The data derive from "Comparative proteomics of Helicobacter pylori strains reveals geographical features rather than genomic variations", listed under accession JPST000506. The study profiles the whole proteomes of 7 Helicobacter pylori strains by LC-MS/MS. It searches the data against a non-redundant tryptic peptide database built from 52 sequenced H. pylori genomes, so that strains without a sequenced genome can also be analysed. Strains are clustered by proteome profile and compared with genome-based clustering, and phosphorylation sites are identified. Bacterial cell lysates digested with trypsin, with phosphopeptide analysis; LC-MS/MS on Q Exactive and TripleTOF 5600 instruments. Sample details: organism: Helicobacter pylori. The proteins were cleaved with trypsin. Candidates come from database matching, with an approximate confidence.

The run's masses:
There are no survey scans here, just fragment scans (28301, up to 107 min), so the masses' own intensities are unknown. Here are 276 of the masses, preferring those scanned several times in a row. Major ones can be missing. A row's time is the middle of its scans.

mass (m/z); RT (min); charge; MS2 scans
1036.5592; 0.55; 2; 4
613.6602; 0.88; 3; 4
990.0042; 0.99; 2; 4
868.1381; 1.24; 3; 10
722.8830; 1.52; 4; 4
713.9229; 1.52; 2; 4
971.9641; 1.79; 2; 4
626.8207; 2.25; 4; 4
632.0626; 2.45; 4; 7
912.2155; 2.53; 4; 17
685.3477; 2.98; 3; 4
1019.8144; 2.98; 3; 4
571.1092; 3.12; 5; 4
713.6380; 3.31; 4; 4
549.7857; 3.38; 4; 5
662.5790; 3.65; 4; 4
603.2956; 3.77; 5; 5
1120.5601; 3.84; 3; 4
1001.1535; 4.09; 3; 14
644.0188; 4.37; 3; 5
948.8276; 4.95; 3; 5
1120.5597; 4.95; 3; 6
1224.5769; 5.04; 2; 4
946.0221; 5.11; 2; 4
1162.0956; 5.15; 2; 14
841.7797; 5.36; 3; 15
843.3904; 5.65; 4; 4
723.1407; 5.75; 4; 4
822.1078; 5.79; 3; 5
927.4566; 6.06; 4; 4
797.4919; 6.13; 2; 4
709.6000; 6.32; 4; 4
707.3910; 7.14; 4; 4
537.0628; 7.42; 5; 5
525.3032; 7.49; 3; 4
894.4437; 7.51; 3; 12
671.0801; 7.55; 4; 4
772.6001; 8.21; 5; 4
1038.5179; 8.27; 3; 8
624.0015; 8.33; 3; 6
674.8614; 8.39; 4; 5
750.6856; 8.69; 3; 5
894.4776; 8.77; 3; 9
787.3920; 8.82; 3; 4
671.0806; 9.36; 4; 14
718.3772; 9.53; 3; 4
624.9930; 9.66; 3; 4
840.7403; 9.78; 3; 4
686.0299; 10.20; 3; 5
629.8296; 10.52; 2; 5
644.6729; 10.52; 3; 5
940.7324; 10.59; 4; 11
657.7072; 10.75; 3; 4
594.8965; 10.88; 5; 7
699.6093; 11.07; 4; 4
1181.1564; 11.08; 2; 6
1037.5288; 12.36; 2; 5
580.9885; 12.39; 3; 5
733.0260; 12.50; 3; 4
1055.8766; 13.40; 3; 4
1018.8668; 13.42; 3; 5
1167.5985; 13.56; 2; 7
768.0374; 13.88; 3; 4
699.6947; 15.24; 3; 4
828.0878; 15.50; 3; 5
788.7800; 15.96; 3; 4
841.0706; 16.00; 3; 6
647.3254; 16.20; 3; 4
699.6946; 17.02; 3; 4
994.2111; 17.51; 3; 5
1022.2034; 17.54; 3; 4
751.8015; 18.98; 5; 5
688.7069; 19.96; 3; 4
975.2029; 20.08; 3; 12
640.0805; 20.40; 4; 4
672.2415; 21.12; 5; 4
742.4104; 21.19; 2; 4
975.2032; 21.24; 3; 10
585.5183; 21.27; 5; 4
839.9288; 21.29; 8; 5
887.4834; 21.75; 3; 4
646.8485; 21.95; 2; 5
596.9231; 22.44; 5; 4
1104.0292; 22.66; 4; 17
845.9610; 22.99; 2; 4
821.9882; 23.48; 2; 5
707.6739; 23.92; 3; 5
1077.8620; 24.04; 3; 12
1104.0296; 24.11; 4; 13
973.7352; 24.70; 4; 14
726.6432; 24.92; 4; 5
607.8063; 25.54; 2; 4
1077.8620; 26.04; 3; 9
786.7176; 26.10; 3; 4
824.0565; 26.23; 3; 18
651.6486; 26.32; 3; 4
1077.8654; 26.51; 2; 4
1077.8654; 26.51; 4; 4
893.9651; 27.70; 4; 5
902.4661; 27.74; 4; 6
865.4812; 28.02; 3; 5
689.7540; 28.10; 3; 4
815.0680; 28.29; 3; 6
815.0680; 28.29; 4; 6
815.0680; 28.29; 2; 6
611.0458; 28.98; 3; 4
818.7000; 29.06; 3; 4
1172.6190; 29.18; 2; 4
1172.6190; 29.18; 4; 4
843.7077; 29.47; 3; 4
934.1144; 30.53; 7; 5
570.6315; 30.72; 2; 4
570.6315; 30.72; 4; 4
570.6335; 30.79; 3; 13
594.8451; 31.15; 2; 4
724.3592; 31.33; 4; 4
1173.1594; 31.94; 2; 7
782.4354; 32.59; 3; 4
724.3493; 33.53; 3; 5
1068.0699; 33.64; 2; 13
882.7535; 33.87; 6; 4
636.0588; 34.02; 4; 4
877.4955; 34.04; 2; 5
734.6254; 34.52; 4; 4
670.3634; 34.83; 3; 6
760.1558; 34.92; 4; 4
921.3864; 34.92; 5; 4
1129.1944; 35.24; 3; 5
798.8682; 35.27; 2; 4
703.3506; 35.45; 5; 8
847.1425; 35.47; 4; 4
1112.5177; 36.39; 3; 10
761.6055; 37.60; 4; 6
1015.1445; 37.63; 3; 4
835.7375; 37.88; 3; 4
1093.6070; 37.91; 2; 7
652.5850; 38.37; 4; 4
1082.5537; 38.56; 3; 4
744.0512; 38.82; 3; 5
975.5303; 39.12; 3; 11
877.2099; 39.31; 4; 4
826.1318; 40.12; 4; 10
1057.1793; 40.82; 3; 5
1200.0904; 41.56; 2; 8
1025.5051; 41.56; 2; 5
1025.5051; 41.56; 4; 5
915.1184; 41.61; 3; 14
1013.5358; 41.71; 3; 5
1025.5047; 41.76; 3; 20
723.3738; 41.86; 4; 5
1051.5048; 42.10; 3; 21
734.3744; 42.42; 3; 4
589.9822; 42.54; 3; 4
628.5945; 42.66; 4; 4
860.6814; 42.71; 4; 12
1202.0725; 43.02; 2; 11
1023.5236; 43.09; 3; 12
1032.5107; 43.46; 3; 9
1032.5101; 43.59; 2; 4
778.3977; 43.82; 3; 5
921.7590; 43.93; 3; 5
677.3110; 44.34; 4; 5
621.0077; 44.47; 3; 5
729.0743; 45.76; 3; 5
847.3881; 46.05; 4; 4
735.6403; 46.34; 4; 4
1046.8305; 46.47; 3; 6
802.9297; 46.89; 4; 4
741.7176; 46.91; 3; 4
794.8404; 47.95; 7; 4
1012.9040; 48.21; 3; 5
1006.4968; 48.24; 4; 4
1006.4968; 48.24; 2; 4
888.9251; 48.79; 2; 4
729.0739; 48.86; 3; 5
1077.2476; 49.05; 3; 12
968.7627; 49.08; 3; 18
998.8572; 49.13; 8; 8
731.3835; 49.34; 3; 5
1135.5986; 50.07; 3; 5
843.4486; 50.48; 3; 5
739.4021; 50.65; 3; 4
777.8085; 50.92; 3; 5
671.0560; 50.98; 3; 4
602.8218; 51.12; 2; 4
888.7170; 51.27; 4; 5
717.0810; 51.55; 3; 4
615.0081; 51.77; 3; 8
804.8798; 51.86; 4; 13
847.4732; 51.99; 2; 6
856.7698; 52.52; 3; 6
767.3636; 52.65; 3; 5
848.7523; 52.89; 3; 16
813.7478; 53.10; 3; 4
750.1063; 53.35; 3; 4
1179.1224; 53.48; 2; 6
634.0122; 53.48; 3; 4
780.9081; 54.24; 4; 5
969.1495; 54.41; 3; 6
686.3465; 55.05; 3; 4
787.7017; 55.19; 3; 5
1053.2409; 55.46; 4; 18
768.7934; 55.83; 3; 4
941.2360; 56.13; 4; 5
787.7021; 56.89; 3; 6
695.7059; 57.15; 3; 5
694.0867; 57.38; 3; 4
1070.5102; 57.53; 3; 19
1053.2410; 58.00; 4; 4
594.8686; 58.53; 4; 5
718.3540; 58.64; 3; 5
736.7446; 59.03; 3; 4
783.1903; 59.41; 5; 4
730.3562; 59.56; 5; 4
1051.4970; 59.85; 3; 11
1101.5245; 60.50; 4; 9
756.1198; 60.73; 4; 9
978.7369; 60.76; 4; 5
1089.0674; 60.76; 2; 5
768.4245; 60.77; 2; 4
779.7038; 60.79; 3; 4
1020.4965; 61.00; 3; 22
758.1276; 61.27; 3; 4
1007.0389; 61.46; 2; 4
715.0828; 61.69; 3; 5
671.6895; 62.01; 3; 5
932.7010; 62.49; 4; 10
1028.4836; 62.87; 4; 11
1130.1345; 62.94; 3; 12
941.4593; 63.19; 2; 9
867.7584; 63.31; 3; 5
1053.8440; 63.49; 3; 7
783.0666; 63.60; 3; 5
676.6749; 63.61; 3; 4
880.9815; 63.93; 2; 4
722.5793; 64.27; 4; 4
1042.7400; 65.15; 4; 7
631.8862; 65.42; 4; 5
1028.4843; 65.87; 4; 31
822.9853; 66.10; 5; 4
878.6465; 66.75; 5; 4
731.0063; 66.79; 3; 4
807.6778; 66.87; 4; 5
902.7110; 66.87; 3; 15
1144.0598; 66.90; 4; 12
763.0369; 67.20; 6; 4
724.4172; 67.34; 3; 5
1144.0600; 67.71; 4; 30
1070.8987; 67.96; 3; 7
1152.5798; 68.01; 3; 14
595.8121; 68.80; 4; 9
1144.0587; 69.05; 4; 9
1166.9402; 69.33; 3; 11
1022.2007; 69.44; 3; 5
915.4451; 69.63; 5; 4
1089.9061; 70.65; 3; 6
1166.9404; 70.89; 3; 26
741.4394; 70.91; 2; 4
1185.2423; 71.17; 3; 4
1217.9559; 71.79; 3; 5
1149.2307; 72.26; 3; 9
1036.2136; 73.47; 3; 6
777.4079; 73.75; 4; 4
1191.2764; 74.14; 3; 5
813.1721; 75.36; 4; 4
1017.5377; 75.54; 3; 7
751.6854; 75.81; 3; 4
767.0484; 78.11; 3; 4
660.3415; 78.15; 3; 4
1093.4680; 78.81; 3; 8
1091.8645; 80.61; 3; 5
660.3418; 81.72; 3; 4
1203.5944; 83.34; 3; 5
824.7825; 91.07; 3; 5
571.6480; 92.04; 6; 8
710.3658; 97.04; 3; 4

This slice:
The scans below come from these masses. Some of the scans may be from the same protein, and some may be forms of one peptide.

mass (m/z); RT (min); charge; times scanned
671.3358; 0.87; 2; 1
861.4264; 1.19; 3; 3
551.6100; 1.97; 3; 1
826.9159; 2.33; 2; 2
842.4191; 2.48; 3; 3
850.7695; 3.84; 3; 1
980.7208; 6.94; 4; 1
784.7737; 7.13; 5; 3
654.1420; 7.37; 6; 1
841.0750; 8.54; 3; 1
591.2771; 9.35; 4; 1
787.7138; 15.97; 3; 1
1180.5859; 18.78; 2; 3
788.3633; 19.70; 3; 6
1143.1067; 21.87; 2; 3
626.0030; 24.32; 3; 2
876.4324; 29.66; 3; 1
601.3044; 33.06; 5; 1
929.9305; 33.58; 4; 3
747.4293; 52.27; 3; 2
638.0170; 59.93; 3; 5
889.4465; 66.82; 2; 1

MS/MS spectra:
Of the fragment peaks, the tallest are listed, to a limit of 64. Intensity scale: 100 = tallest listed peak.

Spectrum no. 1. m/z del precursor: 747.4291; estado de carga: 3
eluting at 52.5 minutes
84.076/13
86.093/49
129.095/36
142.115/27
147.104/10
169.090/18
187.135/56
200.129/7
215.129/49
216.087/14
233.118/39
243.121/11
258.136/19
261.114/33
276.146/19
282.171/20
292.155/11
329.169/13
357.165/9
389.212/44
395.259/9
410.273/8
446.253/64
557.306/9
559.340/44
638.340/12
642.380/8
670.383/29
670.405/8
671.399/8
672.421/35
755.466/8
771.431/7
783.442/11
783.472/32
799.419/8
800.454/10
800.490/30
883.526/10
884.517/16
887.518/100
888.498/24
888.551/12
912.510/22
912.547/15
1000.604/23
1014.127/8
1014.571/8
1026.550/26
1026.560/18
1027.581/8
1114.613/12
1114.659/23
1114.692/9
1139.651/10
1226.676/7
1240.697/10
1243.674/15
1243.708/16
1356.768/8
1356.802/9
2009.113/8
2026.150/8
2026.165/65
Assignment: ITPYKPAILENLSQLLGLEK - confident
From: Bifunctional enzyme IspD/IspF (ispDF, A0AAE7PEU7)
Peak labels: 410.273 internal-KPAI; 446.253 y4; 557.306 internal-PYKPA; 559.340 y5; 670.383 y12-NH3++; 672.421 y6; 771.431 b7; 783.472 y7-NH3; 800.490 y7; 883.526 y16++; 884.517 b8; 887.518 y8; 1000.604 y9; 1114.659 y10; 1226.676 y11-NH3; 1240.697 b11; 1243.674 y11; 1356.768 y12; 2009.113 y18-NH3; 2026.165 y18

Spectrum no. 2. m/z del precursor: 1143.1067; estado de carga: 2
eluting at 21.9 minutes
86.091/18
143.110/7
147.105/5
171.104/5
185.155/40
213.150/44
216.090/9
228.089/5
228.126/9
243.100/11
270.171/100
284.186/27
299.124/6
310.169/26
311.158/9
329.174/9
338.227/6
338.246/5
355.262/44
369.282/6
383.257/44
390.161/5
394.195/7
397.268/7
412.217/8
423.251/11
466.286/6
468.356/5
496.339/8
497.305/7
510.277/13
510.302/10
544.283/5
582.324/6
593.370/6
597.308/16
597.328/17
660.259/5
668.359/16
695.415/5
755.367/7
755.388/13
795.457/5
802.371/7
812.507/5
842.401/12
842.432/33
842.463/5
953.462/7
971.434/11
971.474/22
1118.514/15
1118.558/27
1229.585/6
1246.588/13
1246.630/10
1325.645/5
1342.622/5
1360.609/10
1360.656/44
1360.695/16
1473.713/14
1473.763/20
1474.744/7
Assignment: TINIINTVLGQFESSASSLYK - fairly confident
From: a variant or close relative of Hop family outer membrane protein HopF (hopF, A0A7K1NYD2)
Peak labels: 510.302 y4; 597.328 y5; 668.359 y6; 755.388 y7; 842.432 y8; 953.462 y9-H2O; 971.474 y9; 1118.558 y10; 1229.585 y11-NH3; 1246.588 y11

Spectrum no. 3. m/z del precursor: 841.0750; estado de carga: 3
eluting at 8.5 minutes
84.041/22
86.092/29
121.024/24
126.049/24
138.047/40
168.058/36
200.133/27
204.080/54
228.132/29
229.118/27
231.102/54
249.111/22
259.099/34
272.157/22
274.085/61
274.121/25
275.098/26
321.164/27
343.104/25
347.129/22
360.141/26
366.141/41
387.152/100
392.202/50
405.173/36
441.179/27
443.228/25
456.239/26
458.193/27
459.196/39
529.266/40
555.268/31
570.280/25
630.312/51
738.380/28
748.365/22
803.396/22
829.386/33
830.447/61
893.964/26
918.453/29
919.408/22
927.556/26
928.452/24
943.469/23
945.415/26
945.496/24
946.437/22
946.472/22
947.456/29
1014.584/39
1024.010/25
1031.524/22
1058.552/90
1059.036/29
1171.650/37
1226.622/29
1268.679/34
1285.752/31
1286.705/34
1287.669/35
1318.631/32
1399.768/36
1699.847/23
Assignment: EFQAC[Carbamidomethyl]VSWNIN[Deamidated]LLDSLTHASSK - tentative; EFQAC[Carbamidomethyl]VSWN[Deamidated]INLLDSLTHASSK - doubtful; EFQAC[Carbamidomethyl]VSWNINLLDSLTHASSK as its M+1 isotope - doubtful
From: Thiaminase II (tenA, A0AAE7P8M3)
Peak labels (best match): 405.173 b3; 459.196 b4-NH3; 529.266 y5; 630.312 y6; 830.447 y8; 893.964 y16++; 928.452 y9-NH3; 943.469 y17++; 1058.552 y10; 1059.036 y19++; 1171.650 y11; 1399.768 y13; 1699.847 y15

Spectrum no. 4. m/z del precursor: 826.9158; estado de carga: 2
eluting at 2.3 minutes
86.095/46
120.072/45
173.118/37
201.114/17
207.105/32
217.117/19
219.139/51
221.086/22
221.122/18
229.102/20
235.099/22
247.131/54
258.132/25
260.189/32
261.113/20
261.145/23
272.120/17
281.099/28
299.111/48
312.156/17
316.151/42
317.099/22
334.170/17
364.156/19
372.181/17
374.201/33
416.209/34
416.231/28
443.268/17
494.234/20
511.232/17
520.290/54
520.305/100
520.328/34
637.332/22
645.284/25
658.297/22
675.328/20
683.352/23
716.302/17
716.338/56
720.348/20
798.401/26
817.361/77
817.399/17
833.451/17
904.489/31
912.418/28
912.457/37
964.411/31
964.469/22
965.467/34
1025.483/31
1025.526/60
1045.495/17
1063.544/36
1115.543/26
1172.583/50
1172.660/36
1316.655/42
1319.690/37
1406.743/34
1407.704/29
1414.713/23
Assignment: VFSFFIDNYPYLK - fairly confident
From: DUF2393 domain-containing protein (AA973_01230, A0A1A9H746)
Peak labels: 86.095 L/I immonium; 334.170 b3; 520.305 y4; 912.457 y7; 1025.526 y8; 1172.583 y9; 1319.690 y10

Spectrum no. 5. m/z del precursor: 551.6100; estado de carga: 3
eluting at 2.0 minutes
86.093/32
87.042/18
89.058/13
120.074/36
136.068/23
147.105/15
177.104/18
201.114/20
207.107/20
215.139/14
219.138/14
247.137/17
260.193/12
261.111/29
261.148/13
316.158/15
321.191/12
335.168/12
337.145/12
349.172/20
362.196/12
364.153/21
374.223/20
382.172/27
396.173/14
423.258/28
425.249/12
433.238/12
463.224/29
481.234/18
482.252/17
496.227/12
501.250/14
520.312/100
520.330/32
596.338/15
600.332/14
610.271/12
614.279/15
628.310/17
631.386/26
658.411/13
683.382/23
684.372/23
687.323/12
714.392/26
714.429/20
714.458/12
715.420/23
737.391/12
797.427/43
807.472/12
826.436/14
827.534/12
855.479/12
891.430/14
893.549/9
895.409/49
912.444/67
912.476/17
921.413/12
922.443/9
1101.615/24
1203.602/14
Assignment: VFSFFIDNYPYLK - confident
From: DUF2393 domain-containing protein (AA973_01230, A0A1A9H746)
Peak labels: 260.193 y2; 382.172 internal-FSF; 423.258 y3; 520.312 y4; 628.310 b5; 683.382 y5; 797.427 y6; 895.409 y7-NH3; 912.444 y7

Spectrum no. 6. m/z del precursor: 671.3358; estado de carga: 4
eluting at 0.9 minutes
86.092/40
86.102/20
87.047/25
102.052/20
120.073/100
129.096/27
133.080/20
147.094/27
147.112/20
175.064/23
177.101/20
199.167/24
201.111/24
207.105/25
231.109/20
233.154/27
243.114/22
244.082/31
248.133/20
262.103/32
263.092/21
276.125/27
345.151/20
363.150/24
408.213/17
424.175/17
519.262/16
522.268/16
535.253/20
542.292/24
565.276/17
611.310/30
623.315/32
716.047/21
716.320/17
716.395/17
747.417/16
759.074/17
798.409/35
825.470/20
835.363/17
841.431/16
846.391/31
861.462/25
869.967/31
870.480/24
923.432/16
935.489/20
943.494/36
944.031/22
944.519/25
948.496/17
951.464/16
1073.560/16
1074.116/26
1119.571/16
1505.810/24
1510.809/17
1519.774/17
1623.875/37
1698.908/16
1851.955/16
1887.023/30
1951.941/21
Assignment: SSSFQFLFDLGLRTNFAKTNFNK - fairly confident
From: Hop family outer membrane protein HopF (hopF, A0A7K1NYD2)
Peak labels: 147.112 y1; 262.103 b3; 522.268 y4; 542.292 y9++; 623.315 y5; 716.047 y18+++; 861.462 y15-NH3++; 869.967 y15++; 943.494 y16++; 1073.560 y18++; 1510.809 y13; 1623.875 y14

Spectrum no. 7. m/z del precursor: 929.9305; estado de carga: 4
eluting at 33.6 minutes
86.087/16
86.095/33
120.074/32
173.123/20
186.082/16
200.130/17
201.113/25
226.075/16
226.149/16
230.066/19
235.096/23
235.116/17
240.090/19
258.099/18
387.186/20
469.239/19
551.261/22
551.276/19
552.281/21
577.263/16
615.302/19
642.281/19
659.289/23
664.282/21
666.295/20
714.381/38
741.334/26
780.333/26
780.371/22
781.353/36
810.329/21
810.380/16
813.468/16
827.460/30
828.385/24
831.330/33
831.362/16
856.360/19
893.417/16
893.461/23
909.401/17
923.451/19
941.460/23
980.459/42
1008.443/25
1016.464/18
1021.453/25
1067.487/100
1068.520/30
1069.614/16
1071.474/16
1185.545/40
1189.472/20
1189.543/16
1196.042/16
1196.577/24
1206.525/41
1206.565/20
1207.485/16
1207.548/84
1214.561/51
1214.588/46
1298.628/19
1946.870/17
Assignment: NATDKEGDFIDPKEQEESLENIFSSLNDFQEK - fairly confident
From: TonB C-terminal domain-containing protein (EC574_07625, A0A438ZE24)
Peak labels: 86.095 L/I immonium; 186.082 b2; 387.186 y3-NH3; 551.276 y4; 642.281 b6-NH3; 659.289 b6; 666.295 y5; 741.334 internal-PKEQEE; 780.333 y6; 831.362 b8; 893.417 y7; 909.401 b16++; 941.460 y16-H2O++; 980.459 y8; 1008.443 b18-H2O++; 1067.487 y9; 1189.472 b11-NH3; 1196.577 y10-H2O; 1206.525 b11; 1207.548 y20++; 1214.561 y10; 1946.870 b17

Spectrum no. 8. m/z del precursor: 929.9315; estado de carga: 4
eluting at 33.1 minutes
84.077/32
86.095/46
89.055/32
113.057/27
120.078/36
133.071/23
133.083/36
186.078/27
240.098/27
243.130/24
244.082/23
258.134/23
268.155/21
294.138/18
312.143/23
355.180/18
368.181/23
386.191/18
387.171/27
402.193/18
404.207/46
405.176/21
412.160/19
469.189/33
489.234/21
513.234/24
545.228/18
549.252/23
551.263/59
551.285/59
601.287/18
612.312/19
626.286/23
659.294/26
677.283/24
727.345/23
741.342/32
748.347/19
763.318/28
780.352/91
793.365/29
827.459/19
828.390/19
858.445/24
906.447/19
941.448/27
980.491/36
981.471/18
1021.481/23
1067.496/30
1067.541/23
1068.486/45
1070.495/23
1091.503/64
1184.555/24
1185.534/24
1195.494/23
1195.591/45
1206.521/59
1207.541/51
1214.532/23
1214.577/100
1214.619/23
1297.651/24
Same precursor as scan 7. Recurring here: that scan's b6, b11, y4, y9 and y10.
Assignment: NATDKEGDFIDPKEQEESLENIFSSLNDFQEK - fairly confident
From: TonB C-terminal domain-containing protein (EC574_07625, A0A438ZE24)
Peak labels: 86.095 L/I immonium; 120.078 F immonium; 404.207 y3; 405.176 internal-FQE; 513.234 b5-NH3; 551.285 y4; 659.294 b6; 741.342 internal-PKEQEE; 763.318 y6-NH3; 780.352 y6; 941.448 y16-H2O++; 1067.496 y9; 1070.495 y18-NH3++; 1091.503 b10; 1206.521 b11; 1214.577 y10

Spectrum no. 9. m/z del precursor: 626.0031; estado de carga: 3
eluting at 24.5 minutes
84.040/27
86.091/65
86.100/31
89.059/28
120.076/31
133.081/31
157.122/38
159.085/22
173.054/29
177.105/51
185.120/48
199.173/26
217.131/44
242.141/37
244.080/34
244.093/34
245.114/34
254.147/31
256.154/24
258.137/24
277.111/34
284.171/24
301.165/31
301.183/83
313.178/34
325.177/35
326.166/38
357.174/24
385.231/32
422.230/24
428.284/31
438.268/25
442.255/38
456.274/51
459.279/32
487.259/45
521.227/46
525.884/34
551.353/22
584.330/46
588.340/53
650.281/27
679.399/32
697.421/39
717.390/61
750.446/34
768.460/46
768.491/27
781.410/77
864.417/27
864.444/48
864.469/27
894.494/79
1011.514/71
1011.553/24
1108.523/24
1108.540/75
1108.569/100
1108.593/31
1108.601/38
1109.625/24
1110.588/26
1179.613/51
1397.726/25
Assignment: ALASLLQAPFFEEALQK - leaning; ALASLIQAPFFEEALQK - doubtful
The sequence fits with Ile and with Leu.
From: Ribosomal RNA small subunit methyltransferase A (rsmA, A0AAW9KQ42)
Peak labels (best match): 428.284 a5; 438.268 b5-H2O; 456.274 b5; 551.353 b6-H2O; 588.340 y5; 650.281 internal-PFFEE; 697.421 b7; 717.390 y6; 750.446 b8-H2O; 768.460 b8; 864.444 y7; 894.494 y16-NH3++; 1011.514 y8; 1108.569 y9; 1179.613 y10

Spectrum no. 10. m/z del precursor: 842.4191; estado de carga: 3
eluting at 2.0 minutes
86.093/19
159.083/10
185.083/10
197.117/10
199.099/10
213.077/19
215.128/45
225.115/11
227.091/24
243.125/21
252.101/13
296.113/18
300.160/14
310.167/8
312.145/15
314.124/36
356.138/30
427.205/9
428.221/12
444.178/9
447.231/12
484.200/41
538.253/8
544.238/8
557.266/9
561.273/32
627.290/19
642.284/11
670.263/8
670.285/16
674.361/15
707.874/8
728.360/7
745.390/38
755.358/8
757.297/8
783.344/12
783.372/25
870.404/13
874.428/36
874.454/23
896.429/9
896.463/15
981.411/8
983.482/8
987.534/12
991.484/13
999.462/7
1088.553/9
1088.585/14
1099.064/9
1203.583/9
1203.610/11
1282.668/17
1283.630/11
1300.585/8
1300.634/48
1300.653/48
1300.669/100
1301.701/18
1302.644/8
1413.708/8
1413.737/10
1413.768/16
Assignment: ELSPEEQWLLPDTIEAINHYK - confident
From: Isocitrate dehydrogenase [NADP] (icd, P56063)
Peak labels: 86.093 L/I immonium; 447.231 y3; 538.253 b5-H2O; 561.273 y4; 670.285 internal-PEEQW; 674.361 y5; 728.360 y6-NH3; 745.390 y6; 783.372 internal-PEEQWL; 874.454 y7; 987.534 y8; 1088.585 y9; 1203.610 y10; 1283.630 y11-NH3; 1300.653 y11; 1413.737 y12

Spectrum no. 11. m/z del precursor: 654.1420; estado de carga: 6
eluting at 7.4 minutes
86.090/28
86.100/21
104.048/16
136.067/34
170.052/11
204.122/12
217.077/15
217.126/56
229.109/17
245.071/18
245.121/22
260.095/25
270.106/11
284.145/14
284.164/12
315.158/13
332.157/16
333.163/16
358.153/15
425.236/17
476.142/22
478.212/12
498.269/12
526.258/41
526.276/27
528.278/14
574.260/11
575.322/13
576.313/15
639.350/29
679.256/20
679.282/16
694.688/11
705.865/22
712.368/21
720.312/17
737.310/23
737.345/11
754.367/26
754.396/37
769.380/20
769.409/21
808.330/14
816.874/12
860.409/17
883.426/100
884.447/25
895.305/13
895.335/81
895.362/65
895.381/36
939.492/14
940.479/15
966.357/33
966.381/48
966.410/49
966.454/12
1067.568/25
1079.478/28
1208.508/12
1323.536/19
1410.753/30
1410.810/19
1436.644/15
Assignment: MQVSQYLYQNAQSIWGDC[Carbamidomethyl]ISHPFVQGIGHGTLER - tentative
From: Thiaminase II (tenA, A0AAE7P8M3), if the peptide is right
Peak labels: 574.260 b5; 575.322 y5; 705.865 y13++; 712.368 y6; 720.312 b6-NH3; 769.409 y7; 939.492 y9; 1067.568 y10; 1410.753 y13; 1436.644 b12-H2O

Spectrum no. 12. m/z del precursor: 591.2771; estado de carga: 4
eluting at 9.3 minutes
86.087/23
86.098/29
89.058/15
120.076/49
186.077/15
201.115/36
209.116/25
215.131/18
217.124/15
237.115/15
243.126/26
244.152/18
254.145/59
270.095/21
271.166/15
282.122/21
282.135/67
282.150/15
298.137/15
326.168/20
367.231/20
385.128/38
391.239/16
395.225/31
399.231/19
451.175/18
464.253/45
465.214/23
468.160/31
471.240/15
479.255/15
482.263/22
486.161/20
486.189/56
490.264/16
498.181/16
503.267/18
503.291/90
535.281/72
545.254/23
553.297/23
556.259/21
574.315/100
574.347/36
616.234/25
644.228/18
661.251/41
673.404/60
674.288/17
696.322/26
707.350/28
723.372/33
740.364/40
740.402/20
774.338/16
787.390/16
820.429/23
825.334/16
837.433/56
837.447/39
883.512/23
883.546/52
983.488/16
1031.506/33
Assignment: DPNNGYISLEIDPFLEDDAPK - fairly confident
From: Transaldolase (tal, A0A6F8E8Z3)
Peak labels: 86.098 L/I immonium; 545.254 y5; 644.228 b6-NH3; 661.251 b6; 674.288 y6; 774.338 b7; 787.390 y7; 1031.506 y9

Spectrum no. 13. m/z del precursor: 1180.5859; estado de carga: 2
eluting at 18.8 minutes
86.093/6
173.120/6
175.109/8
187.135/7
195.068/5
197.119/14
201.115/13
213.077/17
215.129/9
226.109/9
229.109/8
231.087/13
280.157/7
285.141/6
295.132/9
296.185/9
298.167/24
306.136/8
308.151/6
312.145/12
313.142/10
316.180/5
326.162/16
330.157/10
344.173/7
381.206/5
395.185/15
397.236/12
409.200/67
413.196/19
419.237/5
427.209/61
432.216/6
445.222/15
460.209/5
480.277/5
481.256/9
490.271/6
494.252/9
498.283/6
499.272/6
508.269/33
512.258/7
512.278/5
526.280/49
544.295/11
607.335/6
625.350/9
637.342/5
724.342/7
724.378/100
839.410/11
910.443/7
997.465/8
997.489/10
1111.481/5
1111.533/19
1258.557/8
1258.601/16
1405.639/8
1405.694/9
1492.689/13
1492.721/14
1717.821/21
Assignment: ETITVVPGASFFNSADSFAMIR - confident
From: Succinyl-CoA:3-ketoacid coenzyme A transferase subunit B (scoB, P56007)
Peak labels: 419.237 y3; 445.222 b4; 490.271 y4; 526.280 b5-H2O; 544.295 b5; 625.350 b6-H2O; 637.342 y5; 724.378 y6; 839.410 y7; 910.443 y8; 997.489 y9; 1111.533 y10; 1258.601 y11; 1405.639 y12; 1492.689 y13; 1717.821 y16

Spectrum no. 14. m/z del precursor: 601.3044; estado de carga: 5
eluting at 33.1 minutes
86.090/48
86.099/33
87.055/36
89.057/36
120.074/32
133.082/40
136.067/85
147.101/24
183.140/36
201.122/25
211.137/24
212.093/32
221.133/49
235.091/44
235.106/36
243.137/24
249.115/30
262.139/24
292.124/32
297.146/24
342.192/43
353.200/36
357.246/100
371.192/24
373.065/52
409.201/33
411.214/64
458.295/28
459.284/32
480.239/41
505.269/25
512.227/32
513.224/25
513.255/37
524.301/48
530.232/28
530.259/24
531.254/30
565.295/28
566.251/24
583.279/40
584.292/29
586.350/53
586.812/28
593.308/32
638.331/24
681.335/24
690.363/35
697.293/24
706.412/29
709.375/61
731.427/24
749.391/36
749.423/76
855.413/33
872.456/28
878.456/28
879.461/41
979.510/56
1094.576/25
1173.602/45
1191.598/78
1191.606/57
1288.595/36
Assignment: NSINTAPLEALNAYLLNPNTEYQTPLK - fairly confident
From: a variant or close relative of Transaldolase (tal, A0A6F8E8Z3)
Peak labels: 86.099 L/I immonium; 87.055 a1; 357.246 y3; 458.295 y4; 513.224 b5-NH3; 530.259 b5; 583.279 b6-H2O; 586.350 y5; 586.812 y10-H2O++; 709.375 y12++; 749.423 y6; 878.456 y7; 979.510 y8; 1173.602 y10-NH3

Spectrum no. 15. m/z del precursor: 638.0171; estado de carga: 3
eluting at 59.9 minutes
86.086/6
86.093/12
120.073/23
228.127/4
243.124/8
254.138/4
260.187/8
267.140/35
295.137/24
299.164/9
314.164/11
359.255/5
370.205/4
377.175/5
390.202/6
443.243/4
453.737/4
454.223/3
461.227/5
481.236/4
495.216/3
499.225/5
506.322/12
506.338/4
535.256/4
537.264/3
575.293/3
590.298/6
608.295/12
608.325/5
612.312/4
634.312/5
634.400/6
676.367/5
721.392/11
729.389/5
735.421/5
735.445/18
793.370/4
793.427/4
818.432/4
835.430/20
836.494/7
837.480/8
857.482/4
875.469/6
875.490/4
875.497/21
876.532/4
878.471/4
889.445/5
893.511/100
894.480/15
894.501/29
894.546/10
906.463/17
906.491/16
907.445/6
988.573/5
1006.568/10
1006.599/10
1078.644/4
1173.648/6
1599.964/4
Assignment: FFLEALNALGTTQFVLK - confident
From: a variant or close relative of Beta sliding clamp (dnaN, O25242)
Peak labels: 390.202 internal-FLE; 506.338 y4; 537.264 b4; 590.298 b5-H2O; 634.400 y5; 721.392 b6; 735.445 y6; 835.430 b7; 836.494 y7; 875.497 y8-H2O; 889.445 b8-NH3; 893.511 y8; 906.463 b8; 988.573 y9-H2O; 1006.599 y9; 1173.648 y11-H2O

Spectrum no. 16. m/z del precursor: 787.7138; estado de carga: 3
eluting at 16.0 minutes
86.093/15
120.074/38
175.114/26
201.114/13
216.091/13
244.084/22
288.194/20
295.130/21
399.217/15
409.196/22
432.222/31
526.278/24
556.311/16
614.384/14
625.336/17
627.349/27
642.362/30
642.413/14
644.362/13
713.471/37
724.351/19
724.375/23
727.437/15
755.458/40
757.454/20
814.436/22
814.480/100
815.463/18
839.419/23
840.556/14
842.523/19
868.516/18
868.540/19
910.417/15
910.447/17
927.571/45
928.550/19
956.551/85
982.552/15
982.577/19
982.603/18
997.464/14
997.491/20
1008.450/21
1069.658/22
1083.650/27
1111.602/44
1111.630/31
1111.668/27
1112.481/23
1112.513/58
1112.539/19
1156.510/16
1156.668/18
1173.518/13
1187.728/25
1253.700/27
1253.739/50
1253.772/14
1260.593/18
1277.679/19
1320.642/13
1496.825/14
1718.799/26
Compared with scan 13, this peptide measures about 0.96 Da heavier. Recurring here: scan 13's y6, y7 and y8. Shifted by that mass: scan 13's y10 to 1112.513, y16 to 1718.799.
Assignment: ETITVVPGASFFN[Deamidated]SADSFAMIR - leaning
From: Succinyl-CoA:3-ketoacid coenzyme A transferase subunit B (scoB, P56007), if the peptide is right
Peak labels: 526.278 b5-H2O; 724.375 y6; 839.419 y7; 910.447 y8; 997.464 y9; 1112.513 y10; 1718.799 y16

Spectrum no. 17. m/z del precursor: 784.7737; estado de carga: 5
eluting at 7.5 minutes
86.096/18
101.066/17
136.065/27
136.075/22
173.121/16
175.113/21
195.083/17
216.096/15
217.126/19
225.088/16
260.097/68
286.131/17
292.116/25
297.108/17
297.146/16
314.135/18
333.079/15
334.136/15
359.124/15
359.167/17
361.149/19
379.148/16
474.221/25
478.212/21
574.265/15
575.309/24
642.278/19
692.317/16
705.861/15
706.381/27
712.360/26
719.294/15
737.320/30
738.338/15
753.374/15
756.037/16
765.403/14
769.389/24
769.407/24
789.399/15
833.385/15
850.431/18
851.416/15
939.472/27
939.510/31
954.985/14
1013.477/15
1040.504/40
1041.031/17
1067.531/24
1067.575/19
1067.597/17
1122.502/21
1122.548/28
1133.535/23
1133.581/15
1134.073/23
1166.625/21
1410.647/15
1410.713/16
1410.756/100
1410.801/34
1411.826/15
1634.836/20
Assignment: MQVSQYLYQNAQSIWGDC[Carbamidomethyl]ISHPFVQGIGHGTLER - fairly confident
From: Thiaminase II (tenA, A0AAE7P8M3)
Peak labels: 86.096 L/I immonium; 136.075 Y immonium; 574.265 b5; 575.309 y5; 712.360 y6; 737.320 b6; 756.037 y20+++; 765.403 y14-H2O++; 769.389 y7; 833.385 b7-NH3; 939.510 y9; 1013.477 b8; 1040.504 y19++; 1067.575 y10; 1133.535 y20++; 1166.625 y11; 1410.756 y13; 1634.836 y15

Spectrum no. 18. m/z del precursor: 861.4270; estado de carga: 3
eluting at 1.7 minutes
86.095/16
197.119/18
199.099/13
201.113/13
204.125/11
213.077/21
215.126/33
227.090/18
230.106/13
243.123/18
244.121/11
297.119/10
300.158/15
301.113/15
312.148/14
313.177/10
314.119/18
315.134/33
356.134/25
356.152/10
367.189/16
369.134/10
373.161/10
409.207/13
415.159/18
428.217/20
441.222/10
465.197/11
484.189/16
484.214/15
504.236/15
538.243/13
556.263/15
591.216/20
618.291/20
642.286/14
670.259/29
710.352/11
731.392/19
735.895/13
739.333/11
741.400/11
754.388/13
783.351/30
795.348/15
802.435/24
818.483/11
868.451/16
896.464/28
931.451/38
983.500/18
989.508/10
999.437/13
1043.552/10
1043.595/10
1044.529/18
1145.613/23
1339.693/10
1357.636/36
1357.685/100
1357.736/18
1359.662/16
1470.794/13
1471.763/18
Against scan 10, this peptide measures about 57.02 Da heavier. Moved by the same mass: that scan's y4 to 618.291, y5 to 731.392, y9 to 1145.613, y11 to 1357.685.
Assignment: ELSPEEQWLLPDTIEAINH[Carbamidomethyl]YK - leaning
From: Isocitrate dehydrogenase [NADP] (icd, P56063), if the peptide is right
Peak labels: 86.095 L/I immonium; 244.121 y3-NH3++; 409.207 b4-H2O; 428.217 internal-EAIN; 538.243 b5-H2O; 556.263 b5; 618.291 y4; 731.392 y5; 735.895 y12++; 795.348 b7-H2O; 802.435 y6; 931.451 y7; 999.437 b8; 1044.529 y8; 1145.613 y9; 1339.693 y11-H2O; 1357.685 y11; 1470.794 y12

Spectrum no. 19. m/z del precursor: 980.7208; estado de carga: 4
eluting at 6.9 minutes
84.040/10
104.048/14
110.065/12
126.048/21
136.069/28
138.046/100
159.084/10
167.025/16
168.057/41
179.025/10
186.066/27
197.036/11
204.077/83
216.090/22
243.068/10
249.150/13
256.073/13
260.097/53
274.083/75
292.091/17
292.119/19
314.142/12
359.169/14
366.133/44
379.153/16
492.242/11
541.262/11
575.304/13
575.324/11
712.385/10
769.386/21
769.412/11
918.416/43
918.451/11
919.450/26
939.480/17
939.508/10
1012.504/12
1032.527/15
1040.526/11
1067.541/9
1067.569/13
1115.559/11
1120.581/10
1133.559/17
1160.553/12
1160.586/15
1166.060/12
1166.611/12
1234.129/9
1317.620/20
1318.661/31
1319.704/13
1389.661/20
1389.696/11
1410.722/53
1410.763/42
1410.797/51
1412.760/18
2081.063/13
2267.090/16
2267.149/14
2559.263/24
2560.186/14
Same neutral mass as scan 17, at another charge. The peaks in common include scan 17's y7, y9, y10, y11, y13, y19++ and y20++.
Assignment: MQVSQYLYQNAQSIWGDC[Carbamidomethyl]ISHPFVQGIGHGTLER - fairly confident
From: Thiaminase II (tenA, A0AAE7P8M3)
Peak labels: 359.169 b3; 575.304 y11-NH3++; 575.324 y5; 712.385 y6; 769.386 y7; 939.508 y9; 1040.526 y19++; 1067.569 y10; 1133.559 y20++; 1166.611 y11; 1410.763 y13

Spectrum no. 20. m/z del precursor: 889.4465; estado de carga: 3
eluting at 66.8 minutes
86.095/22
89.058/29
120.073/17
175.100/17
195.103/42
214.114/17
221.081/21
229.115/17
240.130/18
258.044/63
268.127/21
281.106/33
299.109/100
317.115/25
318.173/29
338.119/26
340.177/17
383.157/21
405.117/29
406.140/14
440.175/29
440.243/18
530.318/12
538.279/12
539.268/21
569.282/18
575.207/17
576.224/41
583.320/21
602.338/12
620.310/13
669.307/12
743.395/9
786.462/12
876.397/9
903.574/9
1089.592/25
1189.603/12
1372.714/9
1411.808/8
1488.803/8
Assignment: no reliable match

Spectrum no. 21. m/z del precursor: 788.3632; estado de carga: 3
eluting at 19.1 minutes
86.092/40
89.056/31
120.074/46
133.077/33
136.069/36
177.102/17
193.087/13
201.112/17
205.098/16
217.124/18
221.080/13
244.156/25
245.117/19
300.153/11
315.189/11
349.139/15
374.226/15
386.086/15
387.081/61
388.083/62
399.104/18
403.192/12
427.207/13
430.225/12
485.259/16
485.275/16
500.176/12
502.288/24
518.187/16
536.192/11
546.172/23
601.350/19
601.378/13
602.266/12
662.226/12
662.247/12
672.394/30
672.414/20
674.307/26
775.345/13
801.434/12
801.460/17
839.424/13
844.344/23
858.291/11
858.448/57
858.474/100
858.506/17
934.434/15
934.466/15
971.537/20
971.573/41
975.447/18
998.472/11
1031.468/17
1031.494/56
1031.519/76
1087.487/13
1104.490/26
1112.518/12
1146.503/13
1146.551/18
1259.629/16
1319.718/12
Relative to scan 12, the neutral mass is about 0.99 Da heavier. Shared peaks include that scan's y9. Shifted by that mass: scan 12's b6 to 662.247, b7 to 775.345.
Assignment: DPNN[Deamidated]GYISLEIDPFLEDDAPK - leaning; DPN[Deamidated]NGYISLEIDPFLEDDAPK - doubtful
The fragments leave the site open.
From: Transaldolase (tal, A0A6F8E8Z3)
Peak labels (best match): 430.225 y4; 662.247 b6; 674.307 y6; 775.345 b7; 844.344 b8-H2O; 934.466 y8; 975.447 b9; 1031.494 y9; 1087.487 b10-NH3; 1104.490 b10; 1146.551 y10; 1259.629 y11

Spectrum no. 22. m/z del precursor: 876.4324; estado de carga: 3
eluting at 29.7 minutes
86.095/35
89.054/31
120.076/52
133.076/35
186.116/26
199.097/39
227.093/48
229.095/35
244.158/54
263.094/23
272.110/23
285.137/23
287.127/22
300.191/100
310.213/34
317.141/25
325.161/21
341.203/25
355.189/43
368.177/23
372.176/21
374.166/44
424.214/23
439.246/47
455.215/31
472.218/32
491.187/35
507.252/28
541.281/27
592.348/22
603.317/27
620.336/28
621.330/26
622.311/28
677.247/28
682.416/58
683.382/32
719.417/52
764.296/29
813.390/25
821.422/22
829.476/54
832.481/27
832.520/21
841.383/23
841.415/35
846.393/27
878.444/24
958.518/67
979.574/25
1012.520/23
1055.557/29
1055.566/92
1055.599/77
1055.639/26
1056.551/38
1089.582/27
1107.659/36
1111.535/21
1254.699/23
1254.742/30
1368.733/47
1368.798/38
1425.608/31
Assignment: [Carbamidomethyl]-SSFKLPMFDADEFPEFPVIEPK - doubtful; SSFK[Carbamidomethyl]LPMFDADEFPEFPVIEPK - doubtful
The fragments leave the site open.
From: a variant or close relative of Beta sliding clamp (dnaN, O25242), if the peptide is right
Peak labels (best match): 86.095 L/I immonium; 507.252 b4; 620.336 b5; 829.476 y7; 958.518 y8; 1055.566 y9

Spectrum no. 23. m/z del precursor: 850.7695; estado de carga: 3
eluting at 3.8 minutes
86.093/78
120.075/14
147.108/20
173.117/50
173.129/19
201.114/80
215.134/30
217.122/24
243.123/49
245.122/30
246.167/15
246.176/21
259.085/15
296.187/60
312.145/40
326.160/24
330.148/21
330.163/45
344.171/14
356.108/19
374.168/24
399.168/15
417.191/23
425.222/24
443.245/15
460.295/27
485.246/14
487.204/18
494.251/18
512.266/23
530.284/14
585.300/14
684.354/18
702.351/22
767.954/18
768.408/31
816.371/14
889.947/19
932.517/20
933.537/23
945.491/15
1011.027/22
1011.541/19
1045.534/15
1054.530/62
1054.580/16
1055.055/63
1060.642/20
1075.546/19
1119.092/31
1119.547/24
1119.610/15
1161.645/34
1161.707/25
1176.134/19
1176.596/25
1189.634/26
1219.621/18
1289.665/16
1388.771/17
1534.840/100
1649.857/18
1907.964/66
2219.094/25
Assignment: LSLESLEEDPFETKETLETLVK - fairly confident
From: Bifunctional enzyme IspD/IspF (ispDF, A0AAE7PEU7)
Peak labels: 173.129 a2; 246.176 y2; 330.163 internal-SLE; 374.168 internal-PFE; 443.245 b4; 487.204 internal-LEED; 512.266 b5-H2O; 530.284 b5; 889.947 y15++; 932.517 y8; 945.491 y16-H2O++; 1011.027 y17++; 1045.534 y18-H2O++; 1054.530 y18++; 1060.642 y9; 1534.840 y13; 1649.857 y14; 1907.964 y16; 2219.094 y19-H2O

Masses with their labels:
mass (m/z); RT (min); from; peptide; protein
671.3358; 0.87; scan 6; SSSFQFLFDLGLRTNFAKTNFNK; hopF
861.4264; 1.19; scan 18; ELSPEEQWLLPDTIEAINH[Carbamidomethyl]YK (uncertain); icd, if the peptide is right
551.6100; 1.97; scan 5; VFSFFIDNYPYLK; DUF2393 domain-containing protein (A0A1A9H746)
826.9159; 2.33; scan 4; VFSFFIDNYPYLK; DUF2393 domain-containing protein (A0A1A9H746)
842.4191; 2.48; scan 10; ELSPEEQWLLPDTIEAINHYK; icd
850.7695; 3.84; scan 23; LSLESLEEDPFETKETLETLVK; ispDF
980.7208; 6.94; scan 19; MQVSQYLYQNAQSIWGDC[Carbamidomethyl]ISHPFVQGIGHGTLER; tenA
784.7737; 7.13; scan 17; MQVSQYLYQNAQSIWGDC[Carbamidomethyl]ISHPFVQGIGHGTLER; tenA
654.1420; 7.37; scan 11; MQVSQYLYQNAQSIWGDC[Carbamidomethyl]ISHPFVQGIGHGTLER (uncertain); tenA, if the peptide is right
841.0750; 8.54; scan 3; EFQAC[Carbamidomethyl]VSWNIN[Deamidated]LLDSLTHASSK (modification uncertain); tenA
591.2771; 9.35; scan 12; DPNNGYISLEIDPFLEDDAPK; tal
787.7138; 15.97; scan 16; ETITVVPGASFFN[Deamidated]SADSFAMIR (uncertain); scoB, if the peptide is right
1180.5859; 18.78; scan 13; ETITVVPGASFFNSADSFAMIR; scoB
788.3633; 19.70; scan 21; DPNN[Deamidated]GYISLEIDPFLEDDAPK (site uncertain); tal
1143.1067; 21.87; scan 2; TINIINTVLGQFESSASSLYK; a variant or close relative of hopF
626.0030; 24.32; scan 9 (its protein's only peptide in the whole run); ALASLLQAPFFEEALQK (I or L uncertain); rsmA (rests on one peptide)
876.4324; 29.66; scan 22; [Carbamidomethyl]-SSFKLPMFDADEFPEFPVIEPK (only a guess); a variant or close relative of dnaN, if the peptide is right
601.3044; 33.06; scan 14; NSINTAPLEALNAYLLNPNTEYQTPLK; a variant or close relative of tal
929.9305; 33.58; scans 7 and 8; NATDKEGDFIDPKEQEESLENIFSSLNDFQEK; TonB C-terminal domain-containing protein (A0A438ZE24)
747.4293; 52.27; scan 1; ITPYKPAILENLSQLLGLEK; ispDF
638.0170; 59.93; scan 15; FFLEALNALGTTQFVLK; a variant or close relative of dnaN
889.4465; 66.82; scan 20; no label; -

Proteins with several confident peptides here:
- Scans 1 and 23: 2 peptides of Bifunctional enzyme IspD/IspF (ispDF, A0AAE7PEU7). These scans cover residues 13-34 and 351-370 of its 406 residues.
- Scans 2 and 6: 2 peptides of Hop family outer membrane protein HopF (hopF, A0A7K1NYD2) or of its close relatives.
- Scans 3, 17 and 19: 2 peptides of Thiaminase II (tenA, A0AAE7P8M3). These scans cover residues 1-34 and 169-190 of its 218 residues. Scan 11 may belong here too.
- Scans 12, 14 and 21: 2 peptides of Transaldolase (tal, A0A6F8E8Z3) or of its close relatives.